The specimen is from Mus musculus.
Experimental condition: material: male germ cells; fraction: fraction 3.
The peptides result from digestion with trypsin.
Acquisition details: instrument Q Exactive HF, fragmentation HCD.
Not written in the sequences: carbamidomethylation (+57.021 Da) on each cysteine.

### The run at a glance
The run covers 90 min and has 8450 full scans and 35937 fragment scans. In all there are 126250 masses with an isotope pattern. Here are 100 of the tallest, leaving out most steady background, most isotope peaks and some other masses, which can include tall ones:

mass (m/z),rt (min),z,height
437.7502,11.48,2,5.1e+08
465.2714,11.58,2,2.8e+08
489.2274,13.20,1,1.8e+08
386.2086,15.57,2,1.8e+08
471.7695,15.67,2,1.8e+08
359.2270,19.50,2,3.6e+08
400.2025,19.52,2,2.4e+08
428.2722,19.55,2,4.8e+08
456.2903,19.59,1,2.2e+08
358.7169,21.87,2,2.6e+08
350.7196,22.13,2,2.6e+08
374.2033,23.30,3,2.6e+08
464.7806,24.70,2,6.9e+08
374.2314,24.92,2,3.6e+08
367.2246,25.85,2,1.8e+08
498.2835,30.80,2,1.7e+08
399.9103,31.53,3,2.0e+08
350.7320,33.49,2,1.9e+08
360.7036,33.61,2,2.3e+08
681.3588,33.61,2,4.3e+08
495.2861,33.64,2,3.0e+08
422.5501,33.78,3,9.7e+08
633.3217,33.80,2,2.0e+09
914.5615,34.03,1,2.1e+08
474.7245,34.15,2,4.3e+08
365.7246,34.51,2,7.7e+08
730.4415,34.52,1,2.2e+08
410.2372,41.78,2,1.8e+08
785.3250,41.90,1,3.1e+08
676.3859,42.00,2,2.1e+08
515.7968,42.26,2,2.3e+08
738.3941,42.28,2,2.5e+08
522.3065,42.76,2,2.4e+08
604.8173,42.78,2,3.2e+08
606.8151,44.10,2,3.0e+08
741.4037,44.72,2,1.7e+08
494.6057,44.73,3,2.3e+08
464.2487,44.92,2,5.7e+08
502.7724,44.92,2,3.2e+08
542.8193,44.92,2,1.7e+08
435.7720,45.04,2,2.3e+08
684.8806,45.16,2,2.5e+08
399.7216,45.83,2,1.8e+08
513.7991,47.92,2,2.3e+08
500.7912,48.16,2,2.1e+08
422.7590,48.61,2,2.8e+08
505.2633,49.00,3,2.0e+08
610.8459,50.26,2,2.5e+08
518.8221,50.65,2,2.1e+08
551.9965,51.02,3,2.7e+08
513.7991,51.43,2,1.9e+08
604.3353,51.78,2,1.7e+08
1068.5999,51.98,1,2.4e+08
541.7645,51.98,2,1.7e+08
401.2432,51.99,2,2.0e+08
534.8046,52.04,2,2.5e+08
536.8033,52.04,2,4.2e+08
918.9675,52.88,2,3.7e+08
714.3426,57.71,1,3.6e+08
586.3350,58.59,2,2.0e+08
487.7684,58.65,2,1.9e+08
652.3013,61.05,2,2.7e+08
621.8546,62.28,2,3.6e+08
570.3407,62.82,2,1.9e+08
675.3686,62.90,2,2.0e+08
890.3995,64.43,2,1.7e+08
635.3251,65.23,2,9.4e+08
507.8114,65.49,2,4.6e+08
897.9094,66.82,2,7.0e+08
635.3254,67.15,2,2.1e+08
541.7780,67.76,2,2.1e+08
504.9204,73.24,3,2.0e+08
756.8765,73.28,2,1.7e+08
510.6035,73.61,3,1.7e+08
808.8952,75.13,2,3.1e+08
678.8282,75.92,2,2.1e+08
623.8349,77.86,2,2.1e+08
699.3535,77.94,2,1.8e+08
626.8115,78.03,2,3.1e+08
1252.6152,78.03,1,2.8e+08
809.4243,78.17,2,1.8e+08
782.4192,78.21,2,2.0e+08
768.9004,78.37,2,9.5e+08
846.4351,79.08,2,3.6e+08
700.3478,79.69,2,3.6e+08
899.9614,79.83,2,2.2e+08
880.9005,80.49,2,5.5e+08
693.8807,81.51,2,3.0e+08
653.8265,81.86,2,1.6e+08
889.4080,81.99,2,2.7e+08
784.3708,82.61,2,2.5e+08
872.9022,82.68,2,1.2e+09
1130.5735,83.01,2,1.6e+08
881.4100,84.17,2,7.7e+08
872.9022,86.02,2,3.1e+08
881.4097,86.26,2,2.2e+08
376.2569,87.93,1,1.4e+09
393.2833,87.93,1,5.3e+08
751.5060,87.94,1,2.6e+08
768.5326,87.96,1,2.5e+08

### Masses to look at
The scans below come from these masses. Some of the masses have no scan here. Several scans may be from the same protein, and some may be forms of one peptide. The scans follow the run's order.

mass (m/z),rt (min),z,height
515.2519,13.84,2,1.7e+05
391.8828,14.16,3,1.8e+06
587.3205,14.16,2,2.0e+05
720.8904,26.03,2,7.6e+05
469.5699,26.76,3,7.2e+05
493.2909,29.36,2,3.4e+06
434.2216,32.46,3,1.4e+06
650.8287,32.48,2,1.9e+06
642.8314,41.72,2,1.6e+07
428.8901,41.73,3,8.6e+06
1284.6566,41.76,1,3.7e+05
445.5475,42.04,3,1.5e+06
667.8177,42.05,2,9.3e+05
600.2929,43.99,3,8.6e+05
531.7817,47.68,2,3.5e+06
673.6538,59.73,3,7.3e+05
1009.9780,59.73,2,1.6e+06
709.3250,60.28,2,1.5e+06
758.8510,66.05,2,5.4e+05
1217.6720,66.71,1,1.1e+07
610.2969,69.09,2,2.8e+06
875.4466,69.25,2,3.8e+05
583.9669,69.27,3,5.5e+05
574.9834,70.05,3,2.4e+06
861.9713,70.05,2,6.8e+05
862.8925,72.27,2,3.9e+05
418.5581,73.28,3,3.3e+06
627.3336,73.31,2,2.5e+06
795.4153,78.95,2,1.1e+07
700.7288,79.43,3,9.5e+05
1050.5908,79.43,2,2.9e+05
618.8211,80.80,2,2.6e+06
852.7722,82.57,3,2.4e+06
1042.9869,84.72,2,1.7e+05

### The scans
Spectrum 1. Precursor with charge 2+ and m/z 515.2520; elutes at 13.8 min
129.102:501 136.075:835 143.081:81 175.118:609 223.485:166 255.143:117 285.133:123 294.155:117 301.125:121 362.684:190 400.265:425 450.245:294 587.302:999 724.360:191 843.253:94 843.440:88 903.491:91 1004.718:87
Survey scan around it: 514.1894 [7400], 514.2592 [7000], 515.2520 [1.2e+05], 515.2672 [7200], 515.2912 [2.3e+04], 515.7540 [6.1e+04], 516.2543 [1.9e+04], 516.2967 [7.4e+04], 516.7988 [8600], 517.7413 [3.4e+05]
Fragment matches: y1 at 175.118 | y3 at 450.245 | y4 at 587.302 | y4^2 at 294.155 | y5 at 724.360 | y5^2 at 362.684 | b2 at 143.081 | internal HF at 285.133 | immonium Y at 136.075
Rank 1: AAYHHFQR
Reliability: 99%
From: Histone deacetylase complex subunit SAP130 (Sap130, Q8BIH0)

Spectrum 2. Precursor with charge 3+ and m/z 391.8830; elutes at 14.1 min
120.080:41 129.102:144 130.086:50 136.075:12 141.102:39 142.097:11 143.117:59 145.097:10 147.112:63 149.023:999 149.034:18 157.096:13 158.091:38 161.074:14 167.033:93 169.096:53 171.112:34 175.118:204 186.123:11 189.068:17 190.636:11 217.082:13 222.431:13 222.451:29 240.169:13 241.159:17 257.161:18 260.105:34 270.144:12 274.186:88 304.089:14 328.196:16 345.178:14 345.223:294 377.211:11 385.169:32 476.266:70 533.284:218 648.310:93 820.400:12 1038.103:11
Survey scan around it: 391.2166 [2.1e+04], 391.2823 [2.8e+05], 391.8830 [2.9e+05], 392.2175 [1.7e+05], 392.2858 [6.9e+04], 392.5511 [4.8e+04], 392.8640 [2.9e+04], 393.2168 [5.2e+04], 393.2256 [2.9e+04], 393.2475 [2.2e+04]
Fragment matches: y1 at 175.118 | y2 at 274.186 | y3 at 345.223 | y4 at 476.266 | y5 at 533.284 | y6 at 648.310 | y8 at 820.400 | b2^2 at 129.102 | y1-NH3 at 158.091 | y2-NH3 at 257.161 | y3-NH3 at 328.196 | b2-NH3 at 240.169 | internal PA-CO at 141.102 | internal AV-CO at 143.117 | internal GM-CO at 161.074 | internal PA at 169.096 | internal AV at 171.112 | internal GM at 189.068 | internal TD at 217.082 | internal GMA at 260.105 | internal PAT at 270.144 | internal PATD at 385.169
Rank 1: KKPATDGMAVR
Reliability: 99%
From: Histone deacetylase complex subunit SAP130 (Sap130, Q8BIH0)

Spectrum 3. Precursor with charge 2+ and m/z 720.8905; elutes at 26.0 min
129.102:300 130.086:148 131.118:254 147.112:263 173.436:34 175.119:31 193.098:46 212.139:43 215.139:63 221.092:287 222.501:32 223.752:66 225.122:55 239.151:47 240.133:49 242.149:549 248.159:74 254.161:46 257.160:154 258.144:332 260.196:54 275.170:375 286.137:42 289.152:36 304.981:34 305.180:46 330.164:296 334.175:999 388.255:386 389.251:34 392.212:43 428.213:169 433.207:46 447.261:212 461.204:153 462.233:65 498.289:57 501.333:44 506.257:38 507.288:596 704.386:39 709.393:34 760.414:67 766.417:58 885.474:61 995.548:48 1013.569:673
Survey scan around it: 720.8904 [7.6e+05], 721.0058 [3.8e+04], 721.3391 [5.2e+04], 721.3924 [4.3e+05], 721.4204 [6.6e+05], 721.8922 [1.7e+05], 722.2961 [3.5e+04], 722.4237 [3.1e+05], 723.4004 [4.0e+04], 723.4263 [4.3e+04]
Fragment matches: y1 at 147.112 | y2 at 248.159 | y3 at 305.180 | y4 at 392.212 | y8 at 760.414 | y10 at 1013.569 | y10^2 at 507.288 | b2 at 242.149 | b4 at 428.213 | y1-H2O at 129.102 | y1-NH3 at 130.086 | b2-NH3 at 225.122 | internal LSG-H2O at 240.133 | internal LSG at 258.144
Rank 1: LQADPRPGTLSGTK
Reliability: 99%
From: Octanoyl-[acyl-carrier-protein]:protein N-octanoyltransferase LIPT2, mitochondrial (Lipt2, Q9D009)

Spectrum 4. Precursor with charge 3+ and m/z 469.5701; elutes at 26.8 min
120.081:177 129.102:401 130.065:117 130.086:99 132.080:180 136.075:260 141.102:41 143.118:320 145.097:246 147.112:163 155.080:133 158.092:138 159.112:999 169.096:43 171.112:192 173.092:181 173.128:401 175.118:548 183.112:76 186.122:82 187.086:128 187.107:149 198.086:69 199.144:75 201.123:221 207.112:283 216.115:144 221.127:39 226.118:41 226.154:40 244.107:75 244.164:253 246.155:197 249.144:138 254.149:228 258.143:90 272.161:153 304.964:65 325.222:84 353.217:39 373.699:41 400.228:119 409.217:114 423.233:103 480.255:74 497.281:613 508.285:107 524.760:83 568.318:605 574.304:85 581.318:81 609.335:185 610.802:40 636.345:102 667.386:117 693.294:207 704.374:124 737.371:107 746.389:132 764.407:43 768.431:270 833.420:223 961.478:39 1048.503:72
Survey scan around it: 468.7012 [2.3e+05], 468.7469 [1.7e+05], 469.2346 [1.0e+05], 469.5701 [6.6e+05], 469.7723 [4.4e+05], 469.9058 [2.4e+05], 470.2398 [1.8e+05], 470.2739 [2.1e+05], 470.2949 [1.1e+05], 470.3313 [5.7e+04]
Fragment matches: y1 at 175.118 | y3 at 409.217 | y4 at 508.285 | y5 at 609.335 | y6 at 746.389 | y6^2 at 373.699 | y7 at 833.420 | y8 at 961.478 | y9 at 1048.503 | y9^2 at 524.760 | y11^2 at 610.802 | b2 at 187.107 | y1-NH3 at 158.092 | b2-H2O at 169.096 | a2 at 159.112 | internal VTA-H2O at 254.149 | internal VTA at 272.161 | immonium F at 120.081
Rank 1: SVTASQSHTVSFR
Reliability: 98%
From: Serine-protein kinase ATM (Atm, Q62388)

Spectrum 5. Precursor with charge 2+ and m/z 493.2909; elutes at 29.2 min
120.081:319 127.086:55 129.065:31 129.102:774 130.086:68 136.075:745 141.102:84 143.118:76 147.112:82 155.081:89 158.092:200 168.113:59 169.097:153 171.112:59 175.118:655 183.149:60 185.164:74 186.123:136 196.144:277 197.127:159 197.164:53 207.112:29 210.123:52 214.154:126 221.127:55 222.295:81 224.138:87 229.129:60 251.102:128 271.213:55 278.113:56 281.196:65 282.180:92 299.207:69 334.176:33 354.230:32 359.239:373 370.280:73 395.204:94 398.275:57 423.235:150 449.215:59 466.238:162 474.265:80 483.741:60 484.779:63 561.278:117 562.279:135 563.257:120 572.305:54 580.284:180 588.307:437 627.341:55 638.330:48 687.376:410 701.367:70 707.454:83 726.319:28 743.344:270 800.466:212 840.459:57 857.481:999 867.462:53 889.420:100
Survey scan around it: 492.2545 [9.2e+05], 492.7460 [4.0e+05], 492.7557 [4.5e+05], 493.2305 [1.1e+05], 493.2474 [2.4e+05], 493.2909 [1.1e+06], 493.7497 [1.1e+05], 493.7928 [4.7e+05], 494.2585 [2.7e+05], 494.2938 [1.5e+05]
Fragment matches: y1 at 175.118 | y3 at 359.239 | y4 at 474.265 | y5 at 588.307 | y6 at 687.376 | y7 at 800.466 | y8 at 857.481 | b2 at 186.123 | b3 at 299.207 | b4 at 398.275 | b6 at 627.341 | y1-NH3 at 158.092 | y2-NH3 at 229.129 | y8-NH3 at 840.459 | b2-H2O at 168.113 | b2-NH3 at 169.097 | b3-H2O at 281.196 | b3-NH3 at 282.180 | a3 at 271.213 | a4 at 370.280 | precursor-NH3^2 at 484.779 | internal GL-CO at 143.118 | internal GL at 171.112
Rank 1: KGLVNDLAR
Reliability: 99%
From: E3 ubiquitin-protein ligase HUWE1 (Huwe1, Q7TMY8)

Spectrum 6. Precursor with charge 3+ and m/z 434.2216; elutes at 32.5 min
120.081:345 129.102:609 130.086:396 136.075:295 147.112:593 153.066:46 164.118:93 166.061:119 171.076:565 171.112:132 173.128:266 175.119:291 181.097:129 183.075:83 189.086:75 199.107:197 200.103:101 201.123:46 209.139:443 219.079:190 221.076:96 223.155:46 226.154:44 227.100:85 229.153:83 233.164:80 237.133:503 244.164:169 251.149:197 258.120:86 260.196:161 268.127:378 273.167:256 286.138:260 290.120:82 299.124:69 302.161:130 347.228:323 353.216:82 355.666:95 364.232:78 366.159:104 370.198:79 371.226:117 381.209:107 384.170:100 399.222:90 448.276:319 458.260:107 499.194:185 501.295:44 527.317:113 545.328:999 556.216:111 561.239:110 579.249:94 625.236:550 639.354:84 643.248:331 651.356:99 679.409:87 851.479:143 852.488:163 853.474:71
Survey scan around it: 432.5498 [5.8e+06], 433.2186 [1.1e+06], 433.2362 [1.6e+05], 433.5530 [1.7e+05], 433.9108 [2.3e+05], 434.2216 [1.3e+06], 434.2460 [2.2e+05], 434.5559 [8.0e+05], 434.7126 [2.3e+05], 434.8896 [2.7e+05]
Fragment matches: y1 at 147.112 | y2 at 260.196 | y3 at 347.228 | y4 at 448.276 | y5 at 545.328 | y5^2 at 273.167 | b2 at 237.133 | b3 at 384.170 | b4 at 499.194 | b5 at 556.216 | b6 at 643.248 | y1-H2O at 129.102 | y1-NH3 at 130.086 | y5-H2O at 527.317 | b3-H2O at 366.159 | b6-CH4SO at 579.249 | b6-H2O at 625.236 | a2 at 209.139 | internal TS-H2O at 171.076 | internal PT-CO at 171.112 | internal SL-CO at 173.128 | internal PT-H2O at 181.097 | internal TS at 189.086 | internal PT at 199.107 | internal SL at 201.123 | internal PTS-H2O at 268.127 | internal PTS at 286.138 | internal SLPT at 399.222
Rank 1: HVM[+15.9949]DGSLPTSLK
Reliability: 99%
From: E3 ubiquitin-protein ligase HUWE1 (Huwe1, Q7TMY8)

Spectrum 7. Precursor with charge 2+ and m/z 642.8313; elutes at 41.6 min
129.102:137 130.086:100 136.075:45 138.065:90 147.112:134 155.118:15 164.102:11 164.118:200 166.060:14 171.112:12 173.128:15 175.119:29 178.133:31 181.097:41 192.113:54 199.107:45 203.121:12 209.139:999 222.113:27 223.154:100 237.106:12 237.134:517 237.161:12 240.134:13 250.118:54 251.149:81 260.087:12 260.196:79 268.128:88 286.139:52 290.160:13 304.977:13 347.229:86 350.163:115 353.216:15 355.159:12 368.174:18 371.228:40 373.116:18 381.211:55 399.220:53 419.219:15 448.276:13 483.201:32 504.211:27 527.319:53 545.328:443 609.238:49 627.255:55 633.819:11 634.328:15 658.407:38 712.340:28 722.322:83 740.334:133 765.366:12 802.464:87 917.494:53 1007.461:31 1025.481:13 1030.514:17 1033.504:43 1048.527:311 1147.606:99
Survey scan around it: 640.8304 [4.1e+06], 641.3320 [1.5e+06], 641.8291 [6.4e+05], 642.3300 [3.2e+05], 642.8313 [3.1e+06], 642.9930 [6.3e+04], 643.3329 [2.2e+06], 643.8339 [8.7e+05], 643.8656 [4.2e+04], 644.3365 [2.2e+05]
Compared with scan 6, this peptide measures about 15.99 Da lighter. The peaks in common include scan 6's b2, y1, y2, y3, y4 and y5. Moved by the same mass: scan 6's b3 to 368.174, b4 to 483.201, b6 to 627.255.
Fragment matches: y1 at 147.112 | y2 at 260.196 | y3 at 347.229 | y4 at 448.276 | y5 at 545.328 | y6 at 658.407 | y8 at 802.464 | y9 at 917.494 | y10 at 1048.527 | y11 at 1147.606 | b2 at 237.134 | b3 at 368.174 | b4 at 483.201 | b6 at 627.255 | b7 at 740.334 | b10 at 1025.481 | y1-H2O at 129.102 | y1-NH3 at 130.086 | y5-H2O at 527.319 | y10-H2O at 1030.514 | b3-H2O at 350.163 | b6-H2O at 609.238 | b7-H2O at 722.322 | b10-H2O at 1007.461 | a2 at 209.139 | a7 at 712.340 | precursor-H2O^2 at 633.819 | precursor-NH3^2 at 634.328 | internal PT-CO at 171.112 | internal PT-H2O at 181.097 | internal PT at 199.107 | internal DGS at 260.087 | internal PTS-H2O at 268.128 | internal PTS at 286.139 | internal SLPT at 399.220
Rank 1: HVMDGSLPTSLK
Reliability: 99%
From: E3 ubiquitin-protein ligase HUWE1 (Huwe1, Q7TMY8)

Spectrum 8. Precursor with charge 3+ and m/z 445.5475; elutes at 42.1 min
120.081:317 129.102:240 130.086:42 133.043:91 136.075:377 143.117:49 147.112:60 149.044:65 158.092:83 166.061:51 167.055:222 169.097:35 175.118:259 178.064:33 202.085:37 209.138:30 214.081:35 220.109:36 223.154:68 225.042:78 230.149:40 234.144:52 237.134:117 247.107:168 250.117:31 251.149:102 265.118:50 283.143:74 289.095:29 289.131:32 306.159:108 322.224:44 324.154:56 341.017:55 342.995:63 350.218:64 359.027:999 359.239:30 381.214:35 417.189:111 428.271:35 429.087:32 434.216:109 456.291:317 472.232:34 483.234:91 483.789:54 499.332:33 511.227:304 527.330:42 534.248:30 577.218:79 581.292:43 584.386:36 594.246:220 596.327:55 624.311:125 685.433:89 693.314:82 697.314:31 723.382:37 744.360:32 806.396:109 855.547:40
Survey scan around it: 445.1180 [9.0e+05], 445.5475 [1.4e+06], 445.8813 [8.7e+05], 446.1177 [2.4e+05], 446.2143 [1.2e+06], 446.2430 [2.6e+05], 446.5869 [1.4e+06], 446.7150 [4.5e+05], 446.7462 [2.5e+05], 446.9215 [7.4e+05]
Fragment matches: y1 at 175.118 | y2 at 306.159 | y3 at 434.216 | y4 at 594.246 | y5 at 693.314 | y6 at 806.396 | y7^2 at 472.232 | y1-NH3 at 158.092 | y2-NH3 at 289.131 | y3-NH3 at 417.189 | y4-NH3 at 577.218 | b4-H2O at 511.227 | b5-H2O at 624.311 | b6-H2O at 723.382 | a2 at 265.118 | internal VHL at 350.218 | immonium C(cam) at 133.043 | immonium Y at 136.075
Rank 1: EYVHLVCQMR
Reliability: 99%
From: E3 ubiquitin-protein ligase HUWE1 (Huwe1, Q7TMY8)

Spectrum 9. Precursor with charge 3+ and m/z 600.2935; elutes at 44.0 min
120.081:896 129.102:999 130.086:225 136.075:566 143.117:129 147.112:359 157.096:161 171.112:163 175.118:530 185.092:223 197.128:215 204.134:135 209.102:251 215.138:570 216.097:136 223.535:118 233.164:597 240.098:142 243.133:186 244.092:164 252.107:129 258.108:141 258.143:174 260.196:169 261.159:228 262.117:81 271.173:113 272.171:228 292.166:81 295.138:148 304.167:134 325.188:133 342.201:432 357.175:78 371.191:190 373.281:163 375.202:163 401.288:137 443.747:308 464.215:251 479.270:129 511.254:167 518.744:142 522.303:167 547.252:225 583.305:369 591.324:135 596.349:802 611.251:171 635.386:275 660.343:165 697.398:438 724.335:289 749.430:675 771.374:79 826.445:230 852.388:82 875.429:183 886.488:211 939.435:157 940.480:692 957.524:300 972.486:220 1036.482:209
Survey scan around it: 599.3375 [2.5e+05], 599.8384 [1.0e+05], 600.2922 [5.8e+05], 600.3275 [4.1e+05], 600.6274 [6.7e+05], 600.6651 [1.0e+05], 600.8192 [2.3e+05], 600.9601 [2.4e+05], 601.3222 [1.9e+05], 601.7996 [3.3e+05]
Fragment matches: y1 at 147.112 | y4 at 464.215 | y5 at 611.251 | y6 at 724.335 | y7 at 852.388 | y8 at 939.435 | y9 at 1036.482 | y9^2 at 518.744 | b2 at 292.166 | y1-H2O at 129.102 | y1-NH3 at 130.086 | y2-H2O at 258.143 | y5-CH4SO at 547.252 | y8-CH4SO at 875.429 | y9-CH4SO at 972.486 | immonium Y at 136.075
Rank 1: YKEQLTPSQLM[+15.9949]GMEK
Reliability: 95%
From: Transcription factor A, mitochondrial (Tfam, P40630)
Probably mixed in: IFNETPINPR [z=2] - y1 at 175.118 | b2 at 261.159 | y2 at 272.171 | b3 at 375.202 | y5 at 596.349 | y6 at 697.398 | y7 at 826.445 | y8 at 940.480

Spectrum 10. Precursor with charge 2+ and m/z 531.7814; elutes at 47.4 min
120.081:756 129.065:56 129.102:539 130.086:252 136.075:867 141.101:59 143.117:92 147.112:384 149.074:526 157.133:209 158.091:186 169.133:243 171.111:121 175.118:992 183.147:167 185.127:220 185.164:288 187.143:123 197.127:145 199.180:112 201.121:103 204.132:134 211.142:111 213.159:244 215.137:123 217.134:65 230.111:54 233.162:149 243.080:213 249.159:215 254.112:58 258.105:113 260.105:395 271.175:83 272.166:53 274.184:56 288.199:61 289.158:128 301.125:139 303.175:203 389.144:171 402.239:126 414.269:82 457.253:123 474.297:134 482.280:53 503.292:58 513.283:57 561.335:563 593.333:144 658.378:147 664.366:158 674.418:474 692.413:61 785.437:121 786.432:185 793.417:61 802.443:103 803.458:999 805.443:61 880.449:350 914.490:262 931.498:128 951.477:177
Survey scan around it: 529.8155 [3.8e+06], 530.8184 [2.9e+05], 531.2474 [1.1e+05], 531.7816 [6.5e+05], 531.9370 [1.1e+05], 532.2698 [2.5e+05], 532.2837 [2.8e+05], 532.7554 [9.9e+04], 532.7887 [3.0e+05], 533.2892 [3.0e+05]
Fragment matches: y1 at 175.118 | y2 at 274.184 | y4 at 474.297 | y5 at 561.335 | y6 at 674.418 | y7 at 803.458 | y7^2 at 402.239 | b2 at 260.105 | b3 at 389.144 | y1-NH3 at 158.091 | y5-H2O^2 at 272.166 | y7-H2O at 785.437 | y7-NH3 at 786.432 | y8-NH3 at 914.490 | y8-H2O^2 at 457.253 | b2-NH3 at 243.080
Rank 1: MQEISSLVR
Reliability: 99%
From: Serine-protein kinase ATM (Atm, Q62388)

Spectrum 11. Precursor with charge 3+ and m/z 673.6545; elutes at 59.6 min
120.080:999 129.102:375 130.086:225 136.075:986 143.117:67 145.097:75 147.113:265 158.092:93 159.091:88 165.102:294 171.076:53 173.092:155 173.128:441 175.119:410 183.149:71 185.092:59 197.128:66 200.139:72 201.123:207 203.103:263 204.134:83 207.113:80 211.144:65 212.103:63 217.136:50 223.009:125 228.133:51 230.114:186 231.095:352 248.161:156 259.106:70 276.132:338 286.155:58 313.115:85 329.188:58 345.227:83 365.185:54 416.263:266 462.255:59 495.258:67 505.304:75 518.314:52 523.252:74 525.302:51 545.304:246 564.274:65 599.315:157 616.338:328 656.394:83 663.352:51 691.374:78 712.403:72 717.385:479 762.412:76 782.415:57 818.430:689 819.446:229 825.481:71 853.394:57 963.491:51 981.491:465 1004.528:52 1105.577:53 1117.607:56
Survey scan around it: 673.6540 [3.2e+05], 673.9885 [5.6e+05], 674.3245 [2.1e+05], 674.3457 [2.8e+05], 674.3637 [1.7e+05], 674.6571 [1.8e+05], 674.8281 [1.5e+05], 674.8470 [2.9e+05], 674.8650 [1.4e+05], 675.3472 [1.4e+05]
Fragment matches: y1 at 175.119 | y3 at 345.227 | y4 at 416.263 | y5 at 545.304 | y6 at 616.338 | y7 at 717.385 | y8 at 818.430 | y9 at 981.491 | b2 at 276.132 | b7 at 853.394 | y1-NH3 at 158.092 | y6-NH3 at 599.315 | y9-H2O at 963.491 | b2-NH3 at 259.106 | internal TA-CO at 145.097 | internal TA at 173.092 | internal TT-H2O at 185.092 | internal TT at 203.103 | internal QT-H2O at 212.103 | internal QT at 230.114 | immonium F at 120.080 | immonium Y at 136.075
Rank 1: FQQTSFNNAYTTAEAGIR
Reliability: 99%
From: Serine-protein kinase ATM (Atm, Q62388)

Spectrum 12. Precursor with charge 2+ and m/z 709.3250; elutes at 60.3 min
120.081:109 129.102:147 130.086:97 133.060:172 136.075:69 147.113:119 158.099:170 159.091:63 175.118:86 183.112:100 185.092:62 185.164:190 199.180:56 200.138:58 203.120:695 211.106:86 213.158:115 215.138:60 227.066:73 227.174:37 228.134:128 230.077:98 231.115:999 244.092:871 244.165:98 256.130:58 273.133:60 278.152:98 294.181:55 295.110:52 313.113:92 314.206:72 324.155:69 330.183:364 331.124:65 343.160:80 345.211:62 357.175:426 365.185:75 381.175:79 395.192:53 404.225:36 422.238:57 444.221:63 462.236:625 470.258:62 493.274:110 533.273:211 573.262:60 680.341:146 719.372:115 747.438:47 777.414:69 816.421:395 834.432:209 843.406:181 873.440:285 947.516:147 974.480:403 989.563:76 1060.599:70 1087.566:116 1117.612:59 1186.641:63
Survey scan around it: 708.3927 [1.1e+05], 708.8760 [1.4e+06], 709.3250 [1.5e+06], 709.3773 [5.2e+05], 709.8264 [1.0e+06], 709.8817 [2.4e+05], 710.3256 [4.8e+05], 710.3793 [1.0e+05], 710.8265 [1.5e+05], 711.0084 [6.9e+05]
Fragment matches: y1 at 147.113 | y2 at 278.152 | y3 at 365.185 | y4 at 462.236 | y5 at 533.273 | y6 at 680.341 | y7 at 843.406 | b2 at 228.134 | b3 at 343.160 | y1-H2O at 129.102 | y1-NH3 at 130.086 | y4-H2O at 444.221 | b2-NH3 at 211.106 | a2 at 200.138 | internal APS at 256.130 | internal NDT-H2O at 313.113 | internal NDT at 331.124 | immonium F at 120.081 | immonium Y at 136.075
Rank 1: INDTMYFAPSMK
Reliability: 99%
From: H/ACA ribonucleoprotein complex non-core subunit NAF1 (Naf1, Q3UMQ8)

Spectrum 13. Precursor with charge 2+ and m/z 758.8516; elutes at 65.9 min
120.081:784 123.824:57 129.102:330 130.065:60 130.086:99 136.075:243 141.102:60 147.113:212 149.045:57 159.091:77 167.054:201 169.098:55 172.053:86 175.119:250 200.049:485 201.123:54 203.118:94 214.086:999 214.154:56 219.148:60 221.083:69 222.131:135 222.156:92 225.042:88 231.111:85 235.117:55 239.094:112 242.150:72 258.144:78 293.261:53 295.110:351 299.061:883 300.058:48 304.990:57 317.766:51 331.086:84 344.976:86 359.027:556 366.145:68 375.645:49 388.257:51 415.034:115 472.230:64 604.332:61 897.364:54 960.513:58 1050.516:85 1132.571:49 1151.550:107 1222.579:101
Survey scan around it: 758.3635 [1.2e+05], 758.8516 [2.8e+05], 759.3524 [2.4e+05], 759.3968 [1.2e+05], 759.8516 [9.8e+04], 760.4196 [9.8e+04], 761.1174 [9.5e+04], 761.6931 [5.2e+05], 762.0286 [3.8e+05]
Fragment matches: y1 at 147.113 | y3 at 388.257 | y5 at 604.332 | y9 at 1050.516 | y10 at 1151.550 | y11 at 1222.579 | b2 at 295.110 | b3 at 366.145 | y1-H2O at 129.102 | y1-NH3 at 130.086 | y2-NH3 at 258.144 | b2-CH4SO at 231.111 | immonium F at 120.081
Rank 1: FM[+15.9949]ATSDLMSELQK
Reliability: 99%
From: Cullin-associated NEDD8-dissociated protein 2 (Cand2, Q6ZQ73)

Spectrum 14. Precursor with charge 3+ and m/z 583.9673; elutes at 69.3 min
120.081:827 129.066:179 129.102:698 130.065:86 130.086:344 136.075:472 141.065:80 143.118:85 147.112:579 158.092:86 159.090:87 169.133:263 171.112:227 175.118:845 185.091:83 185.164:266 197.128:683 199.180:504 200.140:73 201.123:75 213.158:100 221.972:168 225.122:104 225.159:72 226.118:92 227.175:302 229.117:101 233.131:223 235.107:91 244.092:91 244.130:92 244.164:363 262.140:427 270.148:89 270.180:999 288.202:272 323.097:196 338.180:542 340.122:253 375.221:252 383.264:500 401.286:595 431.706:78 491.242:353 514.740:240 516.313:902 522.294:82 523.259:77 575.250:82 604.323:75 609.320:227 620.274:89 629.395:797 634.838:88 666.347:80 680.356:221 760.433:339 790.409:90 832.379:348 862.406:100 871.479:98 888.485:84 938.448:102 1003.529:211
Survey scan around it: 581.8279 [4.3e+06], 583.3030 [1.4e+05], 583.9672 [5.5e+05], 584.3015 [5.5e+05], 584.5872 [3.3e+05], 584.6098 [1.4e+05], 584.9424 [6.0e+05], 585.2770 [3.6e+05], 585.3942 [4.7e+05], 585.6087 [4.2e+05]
Fragment matches: y1 at 175.118 | y2 at 288.202 | y3 at 401.286 | y4 at 516.313 | y5 at 629.395 | y6 at 760.433 | y7 at 888.485 | y8 at 1003.529 | y10^2 at 634.838 | b2 at 225.122 | b7 at 862.406 | b7^2 at 431.706 | y1-NH3 at 158.092 | y7-NH3 at 871.479 | a2 at 197.128 | internal EQHK at 523.259
Rank 1: [-17.0265]-QLEQHKDQMLDLLR
Reliability: 99%
From: Serine-protein kinase ATM (Atm, Q62388)

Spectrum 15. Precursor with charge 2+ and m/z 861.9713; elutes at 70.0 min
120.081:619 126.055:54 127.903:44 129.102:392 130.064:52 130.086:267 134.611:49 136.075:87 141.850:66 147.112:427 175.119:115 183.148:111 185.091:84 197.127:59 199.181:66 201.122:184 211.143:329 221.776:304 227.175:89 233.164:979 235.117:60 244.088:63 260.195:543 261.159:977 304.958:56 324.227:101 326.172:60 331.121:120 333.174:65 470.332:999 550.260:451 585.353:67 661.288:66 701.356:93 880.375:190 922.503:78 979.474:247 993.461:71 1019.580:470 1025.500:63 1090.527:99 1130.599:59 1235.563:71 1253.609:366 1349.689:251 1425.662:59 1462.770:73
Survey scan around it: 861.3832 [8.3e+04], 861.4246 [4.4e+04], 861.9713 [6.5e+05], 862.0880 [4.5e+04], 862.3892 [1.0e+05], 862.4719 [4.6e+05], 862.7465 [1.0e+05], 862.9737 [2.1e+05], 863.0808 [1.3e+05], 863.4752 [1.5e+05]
Fragment matches: y1 at 147.112 | y2 at 260.195 | y4 at 470.332 | y5 at 585.353 | y9 at 1019.580 | y12 at 1349.689 | y13 at 1462.770 | b2 at 261.159 | b9 at 1025.500 | b11 at 1253.609 | y1-H2O at 129.102 | y1-NH3 at 130.086 | y10-NH3 at 1130.599 | a2 at 233.164 | internal PL-CO at 183.148 | internal LI-CO at 199.181 | internal IS at 201.122 | internal PL at 211.143 | internal LI at 227.175 | internal PH at 235.117 | internal PLL at 324.227 | internal IDP at 326.172 | internal SDQ at 331.121 | internal PHSID at 550.260 | immonium F at 120.081
Rank 1: FLISDQPHSIDPLLK
Reliability: 99%
From: Cullin-associated NEDD8-dissociated protein 2 (Cand2, Q6ZQ73)

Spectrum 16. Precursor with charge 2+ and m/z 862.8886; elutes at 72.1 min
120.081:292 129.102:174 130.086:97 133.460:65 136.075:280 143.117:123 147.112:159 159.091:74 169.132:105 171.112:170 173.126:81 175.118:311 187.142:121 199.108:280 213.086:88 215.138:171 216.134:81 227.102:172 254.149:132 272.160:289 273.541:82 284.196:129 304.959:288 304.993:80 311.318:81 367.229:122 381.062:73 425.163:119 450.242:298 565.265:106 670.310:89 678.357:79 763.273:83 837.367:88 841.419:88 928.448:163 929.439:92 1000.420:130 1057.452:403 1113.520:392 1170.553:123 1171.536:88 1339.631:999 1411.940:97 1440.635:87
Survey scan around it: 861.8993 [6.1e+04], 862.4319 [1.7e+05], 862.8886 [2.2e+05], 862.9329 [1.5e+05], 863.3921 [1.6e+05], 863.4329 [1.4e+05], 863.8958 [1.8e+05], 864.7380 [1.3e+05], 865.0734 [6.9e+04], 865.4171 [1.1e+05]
Fragment matches: -
Rank 1: none found
A peptide near this m/z would explain some peaks: LGITPEGQSYLDQFR [z=2] - b2 at 171.112 | y1 at 175.118 | b3 at 284.196 | y3 at 450.242 | y5 at 678.357 | y6 at 841.419 | y7 at 928.448 | y11 at 1339.631

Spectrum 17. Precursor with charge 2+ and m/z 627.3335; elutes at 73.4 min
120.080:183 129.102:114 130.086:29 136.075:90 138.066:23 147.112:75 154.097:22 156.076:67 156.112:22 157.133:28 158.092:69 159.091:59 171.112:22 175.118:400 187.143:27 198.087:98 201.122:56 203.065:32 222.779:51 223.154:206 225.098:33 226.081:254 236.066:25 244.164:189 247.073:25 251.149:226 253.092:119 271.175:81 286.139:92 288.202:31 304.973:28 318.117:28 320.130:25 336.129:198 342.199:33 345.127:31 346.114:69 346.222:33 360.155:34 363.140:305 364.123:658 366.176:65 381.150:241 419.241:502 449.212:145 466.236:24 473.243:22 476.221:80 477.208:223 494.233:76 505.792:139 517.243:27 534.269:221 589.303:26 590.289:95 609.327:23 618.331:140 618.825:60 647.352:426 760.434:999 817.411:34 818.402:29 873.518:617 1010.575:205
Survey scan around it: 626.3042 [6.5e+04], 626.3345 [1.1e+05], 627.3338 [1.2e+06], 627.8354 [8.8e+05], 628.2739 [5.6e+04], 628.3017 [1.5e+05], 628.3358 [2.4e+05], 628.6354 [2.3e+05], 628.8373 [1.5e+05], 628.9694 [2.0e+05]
Fragment matches: y1 at 175.118 | y2 at 288.202 | y3 at 419.241 | y4 at 534.269 | y5 at 647.352 | y6 at 760.434 | y7 at 873.518 | y8 at 1010.575 | y8^2 at 505.792 | b3 at 381.150 | b4 at 494.233 | y1-NH3 at 158.092 | y2-NH3 at 271.175 | y4-NH3 at 517.243 | b2-H2O at 226.081 | b3-H2O at 363.140 | b3-NH3 at 364.123 | b4-H2O at 476.221 | b4-NH3 at 477.208 | b5-H2O at 589.303 | b5-NH3 at 590.289 | b7-H2O at 817.411 | b7-NH3 at 818.402 | a4 at 466.236 | precursor-H2O^2 at 618.331 | precursor-NH3^2 at 618.825 | internal HL-CO at 223.154 | internal DH-CO at 225.098 | internal DM at 247.073 | internal HL at 251.149 | internal DH at 253.092 | internal LLD at 342.199 | internal LDM at 360.155 | internal DHL at 366.176 | internal LLDM at 473.243
Rank 1: QDHLLLDMLR
Reliability: 99%
From: Serine-protein kinase ATM (Atm, Q62388)

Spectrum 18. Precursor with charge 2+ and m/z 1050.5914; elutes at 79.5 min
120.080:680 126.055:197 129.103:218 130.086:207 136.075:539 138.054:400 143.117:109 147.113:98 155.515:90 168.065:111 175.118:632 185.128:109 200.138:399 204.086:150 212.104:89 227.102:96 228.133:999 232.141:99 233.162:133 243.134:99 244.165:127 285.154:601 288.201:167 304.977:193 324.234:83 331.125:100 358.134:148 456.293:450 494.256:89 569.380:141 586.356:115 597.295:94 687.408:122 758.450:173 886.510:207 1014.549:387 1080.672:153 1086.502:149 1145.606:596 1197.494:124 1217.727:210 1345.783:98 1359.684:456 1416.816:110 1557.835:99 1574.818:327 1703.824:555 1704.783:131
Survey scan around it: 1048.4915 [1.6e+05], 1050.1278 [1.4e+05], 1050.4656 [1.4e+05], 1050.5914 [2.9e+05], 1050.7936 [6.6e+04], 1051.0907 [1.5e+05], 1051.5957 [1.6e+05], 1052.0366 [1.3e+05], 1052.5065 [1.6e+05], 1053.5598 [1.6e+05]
Fragment matches: y1 at 175.118 | y2 at 288.201 | y4 at 456.293 | y5 at 569.380 | y10 at 1080.672 | y11 at 1217.727 | y12 at 1345.783 | y13 at 1416.816 | b2 at 185.128
Rank 1: ALELEQAQHGDLLLLPALR
Reliability: 99%
From: Beta-1,3-galactosyltransferase 6 (B3galt6, Q91Z92)

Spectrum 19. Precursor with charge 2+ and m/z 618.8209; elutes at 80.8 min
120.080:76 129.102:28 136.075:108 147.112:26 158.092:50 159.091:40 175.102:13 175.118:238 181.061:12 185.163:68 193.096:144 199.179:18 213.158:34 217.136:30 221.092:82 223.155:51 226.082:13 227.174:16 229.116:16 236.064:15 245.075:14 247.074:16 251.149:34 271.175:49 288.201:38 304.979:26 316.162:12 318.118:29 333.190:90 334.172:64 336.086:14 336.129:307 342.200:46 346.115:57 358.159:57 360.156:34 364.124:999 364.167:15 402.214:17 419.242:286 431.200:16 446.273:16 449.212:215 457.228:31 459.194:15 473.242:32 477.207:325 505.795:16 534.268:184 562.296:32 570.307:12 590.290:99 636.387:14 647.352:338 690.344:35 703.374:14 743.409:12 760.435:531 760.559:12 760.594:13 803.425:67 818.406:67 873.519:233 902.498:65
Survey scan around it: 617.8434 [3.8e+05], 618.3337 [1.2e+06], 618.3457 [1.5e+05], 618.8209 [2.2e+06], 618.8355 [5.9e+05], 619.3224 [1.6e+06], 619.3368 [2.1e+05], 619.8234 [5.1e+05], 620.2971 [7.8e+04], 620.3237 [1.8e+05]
Compared with scan 17, this peptide measures about 17.03 Da lighter. Shared peaks include that scan's y1, y2, y3, y4, y5, y6, y7 and y8^2. Moved by the same mass: that scan's b3 to 364.124, b4 to 477.207.
Fragment matches: y1 at 175.118 | y2 at 288.201 | y3 at 419.242 | y4 at 534.268 | y5 at 647.352 | y6 at 760.435 | y7 at 873.519 | y8^2 at 505.795 | b3 at 364.124 | b4 at 477.207 | b5 at 590.290 | b6 at 703.374 | b7 at 818.406 | y1-NH3 at 158.092 | y2-NH3 at 271.175 | y3-NH3 at 402.214 | y6-NH3 at 743.409 | b3-H2O at 346.115 | b4-H2O at 459.194 | a3 at 336.129 | a4 at 449.212 | a5 at 562.296 | internal LL-CO at 199.179 | internal HL-CO at 223.155 | internal LL at 227.174 | internal LD at 229.116 | internal DM at 247.074 | internal HL at 251.149 | internal LLD at 342.200 | internal LDM at 360.156 | internal LLDM at 473.242
Rank 1: [-17.0265]-QDHLLLDMLR
Reliability: 99%
From: Serine-protein kinase ATM (Atm, Q62388)
Probably mixed in: GYIVIEDLWK [z=2] - y1 at 147.112 | b2 at 221.092 | y2 at 333.190 | b3 at 334.172 | y3 at 446.273 | y5 at 690.344 | y6 at 803.425 | y7 at 902.498

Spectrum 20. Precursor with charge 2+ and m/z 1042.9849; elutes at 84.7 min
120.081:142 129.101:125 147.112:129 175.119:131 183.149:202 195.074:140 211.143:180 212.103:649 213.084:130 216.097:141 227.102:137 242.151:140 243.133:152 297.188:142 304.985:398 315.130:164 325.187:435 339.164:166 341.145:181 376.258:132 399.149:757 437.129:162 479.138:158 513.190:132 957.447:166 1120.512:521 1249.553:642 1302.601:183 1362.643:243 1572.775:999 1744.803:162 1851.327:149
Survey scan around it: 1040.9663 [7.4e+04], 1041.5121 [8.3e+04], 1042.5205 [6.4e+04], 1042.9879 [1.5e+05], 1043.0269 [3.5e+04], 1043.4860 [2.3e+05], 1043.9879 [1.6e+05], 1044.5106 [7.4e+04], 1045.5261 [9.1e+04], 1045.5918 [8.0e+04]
Fragment matches: y1 at 175.119 | y7 at 957.447 | y8 at 1120.512 | y9 at 1249.553 | y10 at 1362.643 | y12 at 1572.775 | y14 at 1744.803 | b2 at 212.103 | b3 at 341.145 | b5 at 513.190 | b2-NH3 at 195.074 | internal PL-CO at 183.149 | internal PL at 211.143 | internal DP at 213.084 | internal PE at 227.102 | internal LE at 243.133 | internal PEGD at 399.149 | immonium F at 120.081
Rank 1: NPEGDPLLEYSTFNFWR
Reliability: 99%
From: Protein AF1q (Mllt11, P97783)

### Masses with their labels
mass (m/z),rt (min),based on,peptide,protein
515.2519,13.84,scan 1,AAYHHFQR,Sap130
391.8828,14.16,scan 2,KKPATDGMAVR,Sap130
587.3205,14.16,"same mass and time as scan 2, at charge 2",KKPATDGMAVR,Sap130
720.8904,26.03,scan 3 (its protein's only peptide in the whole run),LQADPRPGTLSGTK,Lipt2 (rests on one peptide)
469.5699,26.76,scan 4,SVTASQSHTVSFR,Atm
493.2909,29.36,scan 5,KGLVNDLAR,Huwe1
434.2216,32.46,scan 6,HVM[+15.9949]DGSLPTSLK,Huwe1
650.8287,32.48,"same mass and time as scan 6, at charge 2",HVM[+15.9949]DGSLPTSLK,Huwe1
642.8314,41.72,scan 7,HVMDGSLPTSLK,Huwe1
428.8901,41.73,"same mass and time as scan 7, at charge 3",HVMDGSLPTSLK,Huwe1
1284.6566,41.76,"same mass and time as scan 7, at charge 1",HVMDGSLPTSLK,Huwe1
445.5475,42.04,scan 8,EYVHLVCQMR,Huwe1
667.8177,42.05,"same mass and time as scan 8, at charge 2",EYVHLVCQMR,Huwe1
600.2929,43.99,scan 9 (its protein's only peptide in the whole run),YKEQLTPSQLM[+15.9949]GMEK,Tfam (rests on one peptide)
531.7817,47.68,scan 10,MQEISSLVR,Atm
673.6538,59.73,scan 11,FQQTSFNNAYTTAEAGIR,Atm
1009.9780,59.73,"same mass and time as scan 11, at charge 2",FQQTSFNNAYTTAEAGIR,Atm
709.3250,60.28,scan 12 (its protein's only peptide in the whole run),INDTMYFAPSMK,Naf1 (rests on one peptide)
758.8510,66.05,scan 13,FM[+15.9949]ATSDLMSELQK,Cand2
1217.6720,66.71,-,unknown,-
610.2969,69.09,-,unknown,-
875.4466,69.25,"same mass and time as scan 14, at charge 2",[-17.0265]-QLEQHKDQMLDLLR,Atm
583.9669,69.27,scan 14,[-17.0265]-QLEQHKDQMLDLLR,Atm
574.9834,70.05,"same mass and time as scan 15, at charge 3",FLISDQPHSIDPLLK,Cand2
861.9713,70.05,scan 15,FLISDQPHSIDPLLK,Cand2
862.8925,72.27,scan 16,unknown,-
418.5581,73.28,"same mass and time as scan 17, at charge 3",QDHLLLDMLR,Atm
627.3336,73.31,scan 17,QDHLLLDMLR,Atm
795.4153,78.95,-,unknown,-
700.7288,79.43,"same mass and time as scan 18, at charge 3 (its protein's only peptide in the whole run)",ALELEQAQHGDLLLLPALR,B3galt6 (rests on one peptide)
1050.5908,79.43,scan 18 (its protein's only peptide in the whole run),ALELEQAQHGDLLLLPALR,B3galt6 (rests on one peptide)
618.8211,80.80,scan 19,[-17.0265]-QDHLLLDMLR,Atm
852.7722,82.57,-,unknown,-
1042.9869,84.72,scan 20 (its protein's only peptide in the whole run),NPEGDPLLEYSTFNFWR,Mllt11 (rests on one peptide)

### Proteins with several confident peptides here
- Scans 1 and 2: 2 peptides of Histone deacetylase complex subunit SAP130 (Sap130, Q8BIH0). These scans cover residues 647-657 and 918-925 of its 1057 residues.
- Scans 4, 10, 11, 14, 17 and 19: 5 peptides of Serine-protein kinase ATM (Atm, Q62388). These scans cover residues 94-102, 895-904, 909-921, 1118-1135 and 1626-1639 of its 3066 residues.
- Scans 5, 6, 7 and 8: 3 peptides of E3 ubiquitin-protein ligase HUWE1 (Huwe1, Q7TMY8). These scans cover residues 530-541, 2219-2227 and 4208-4217 of its 4377 residues.
- Scans 13 and 15: 2 peptides of Cullin-associated NEDD8-dissociated protein 2 (Cand2, Q6ZQ73). These scans cover residues 24-36 and 995-1009 of its 1235 residues.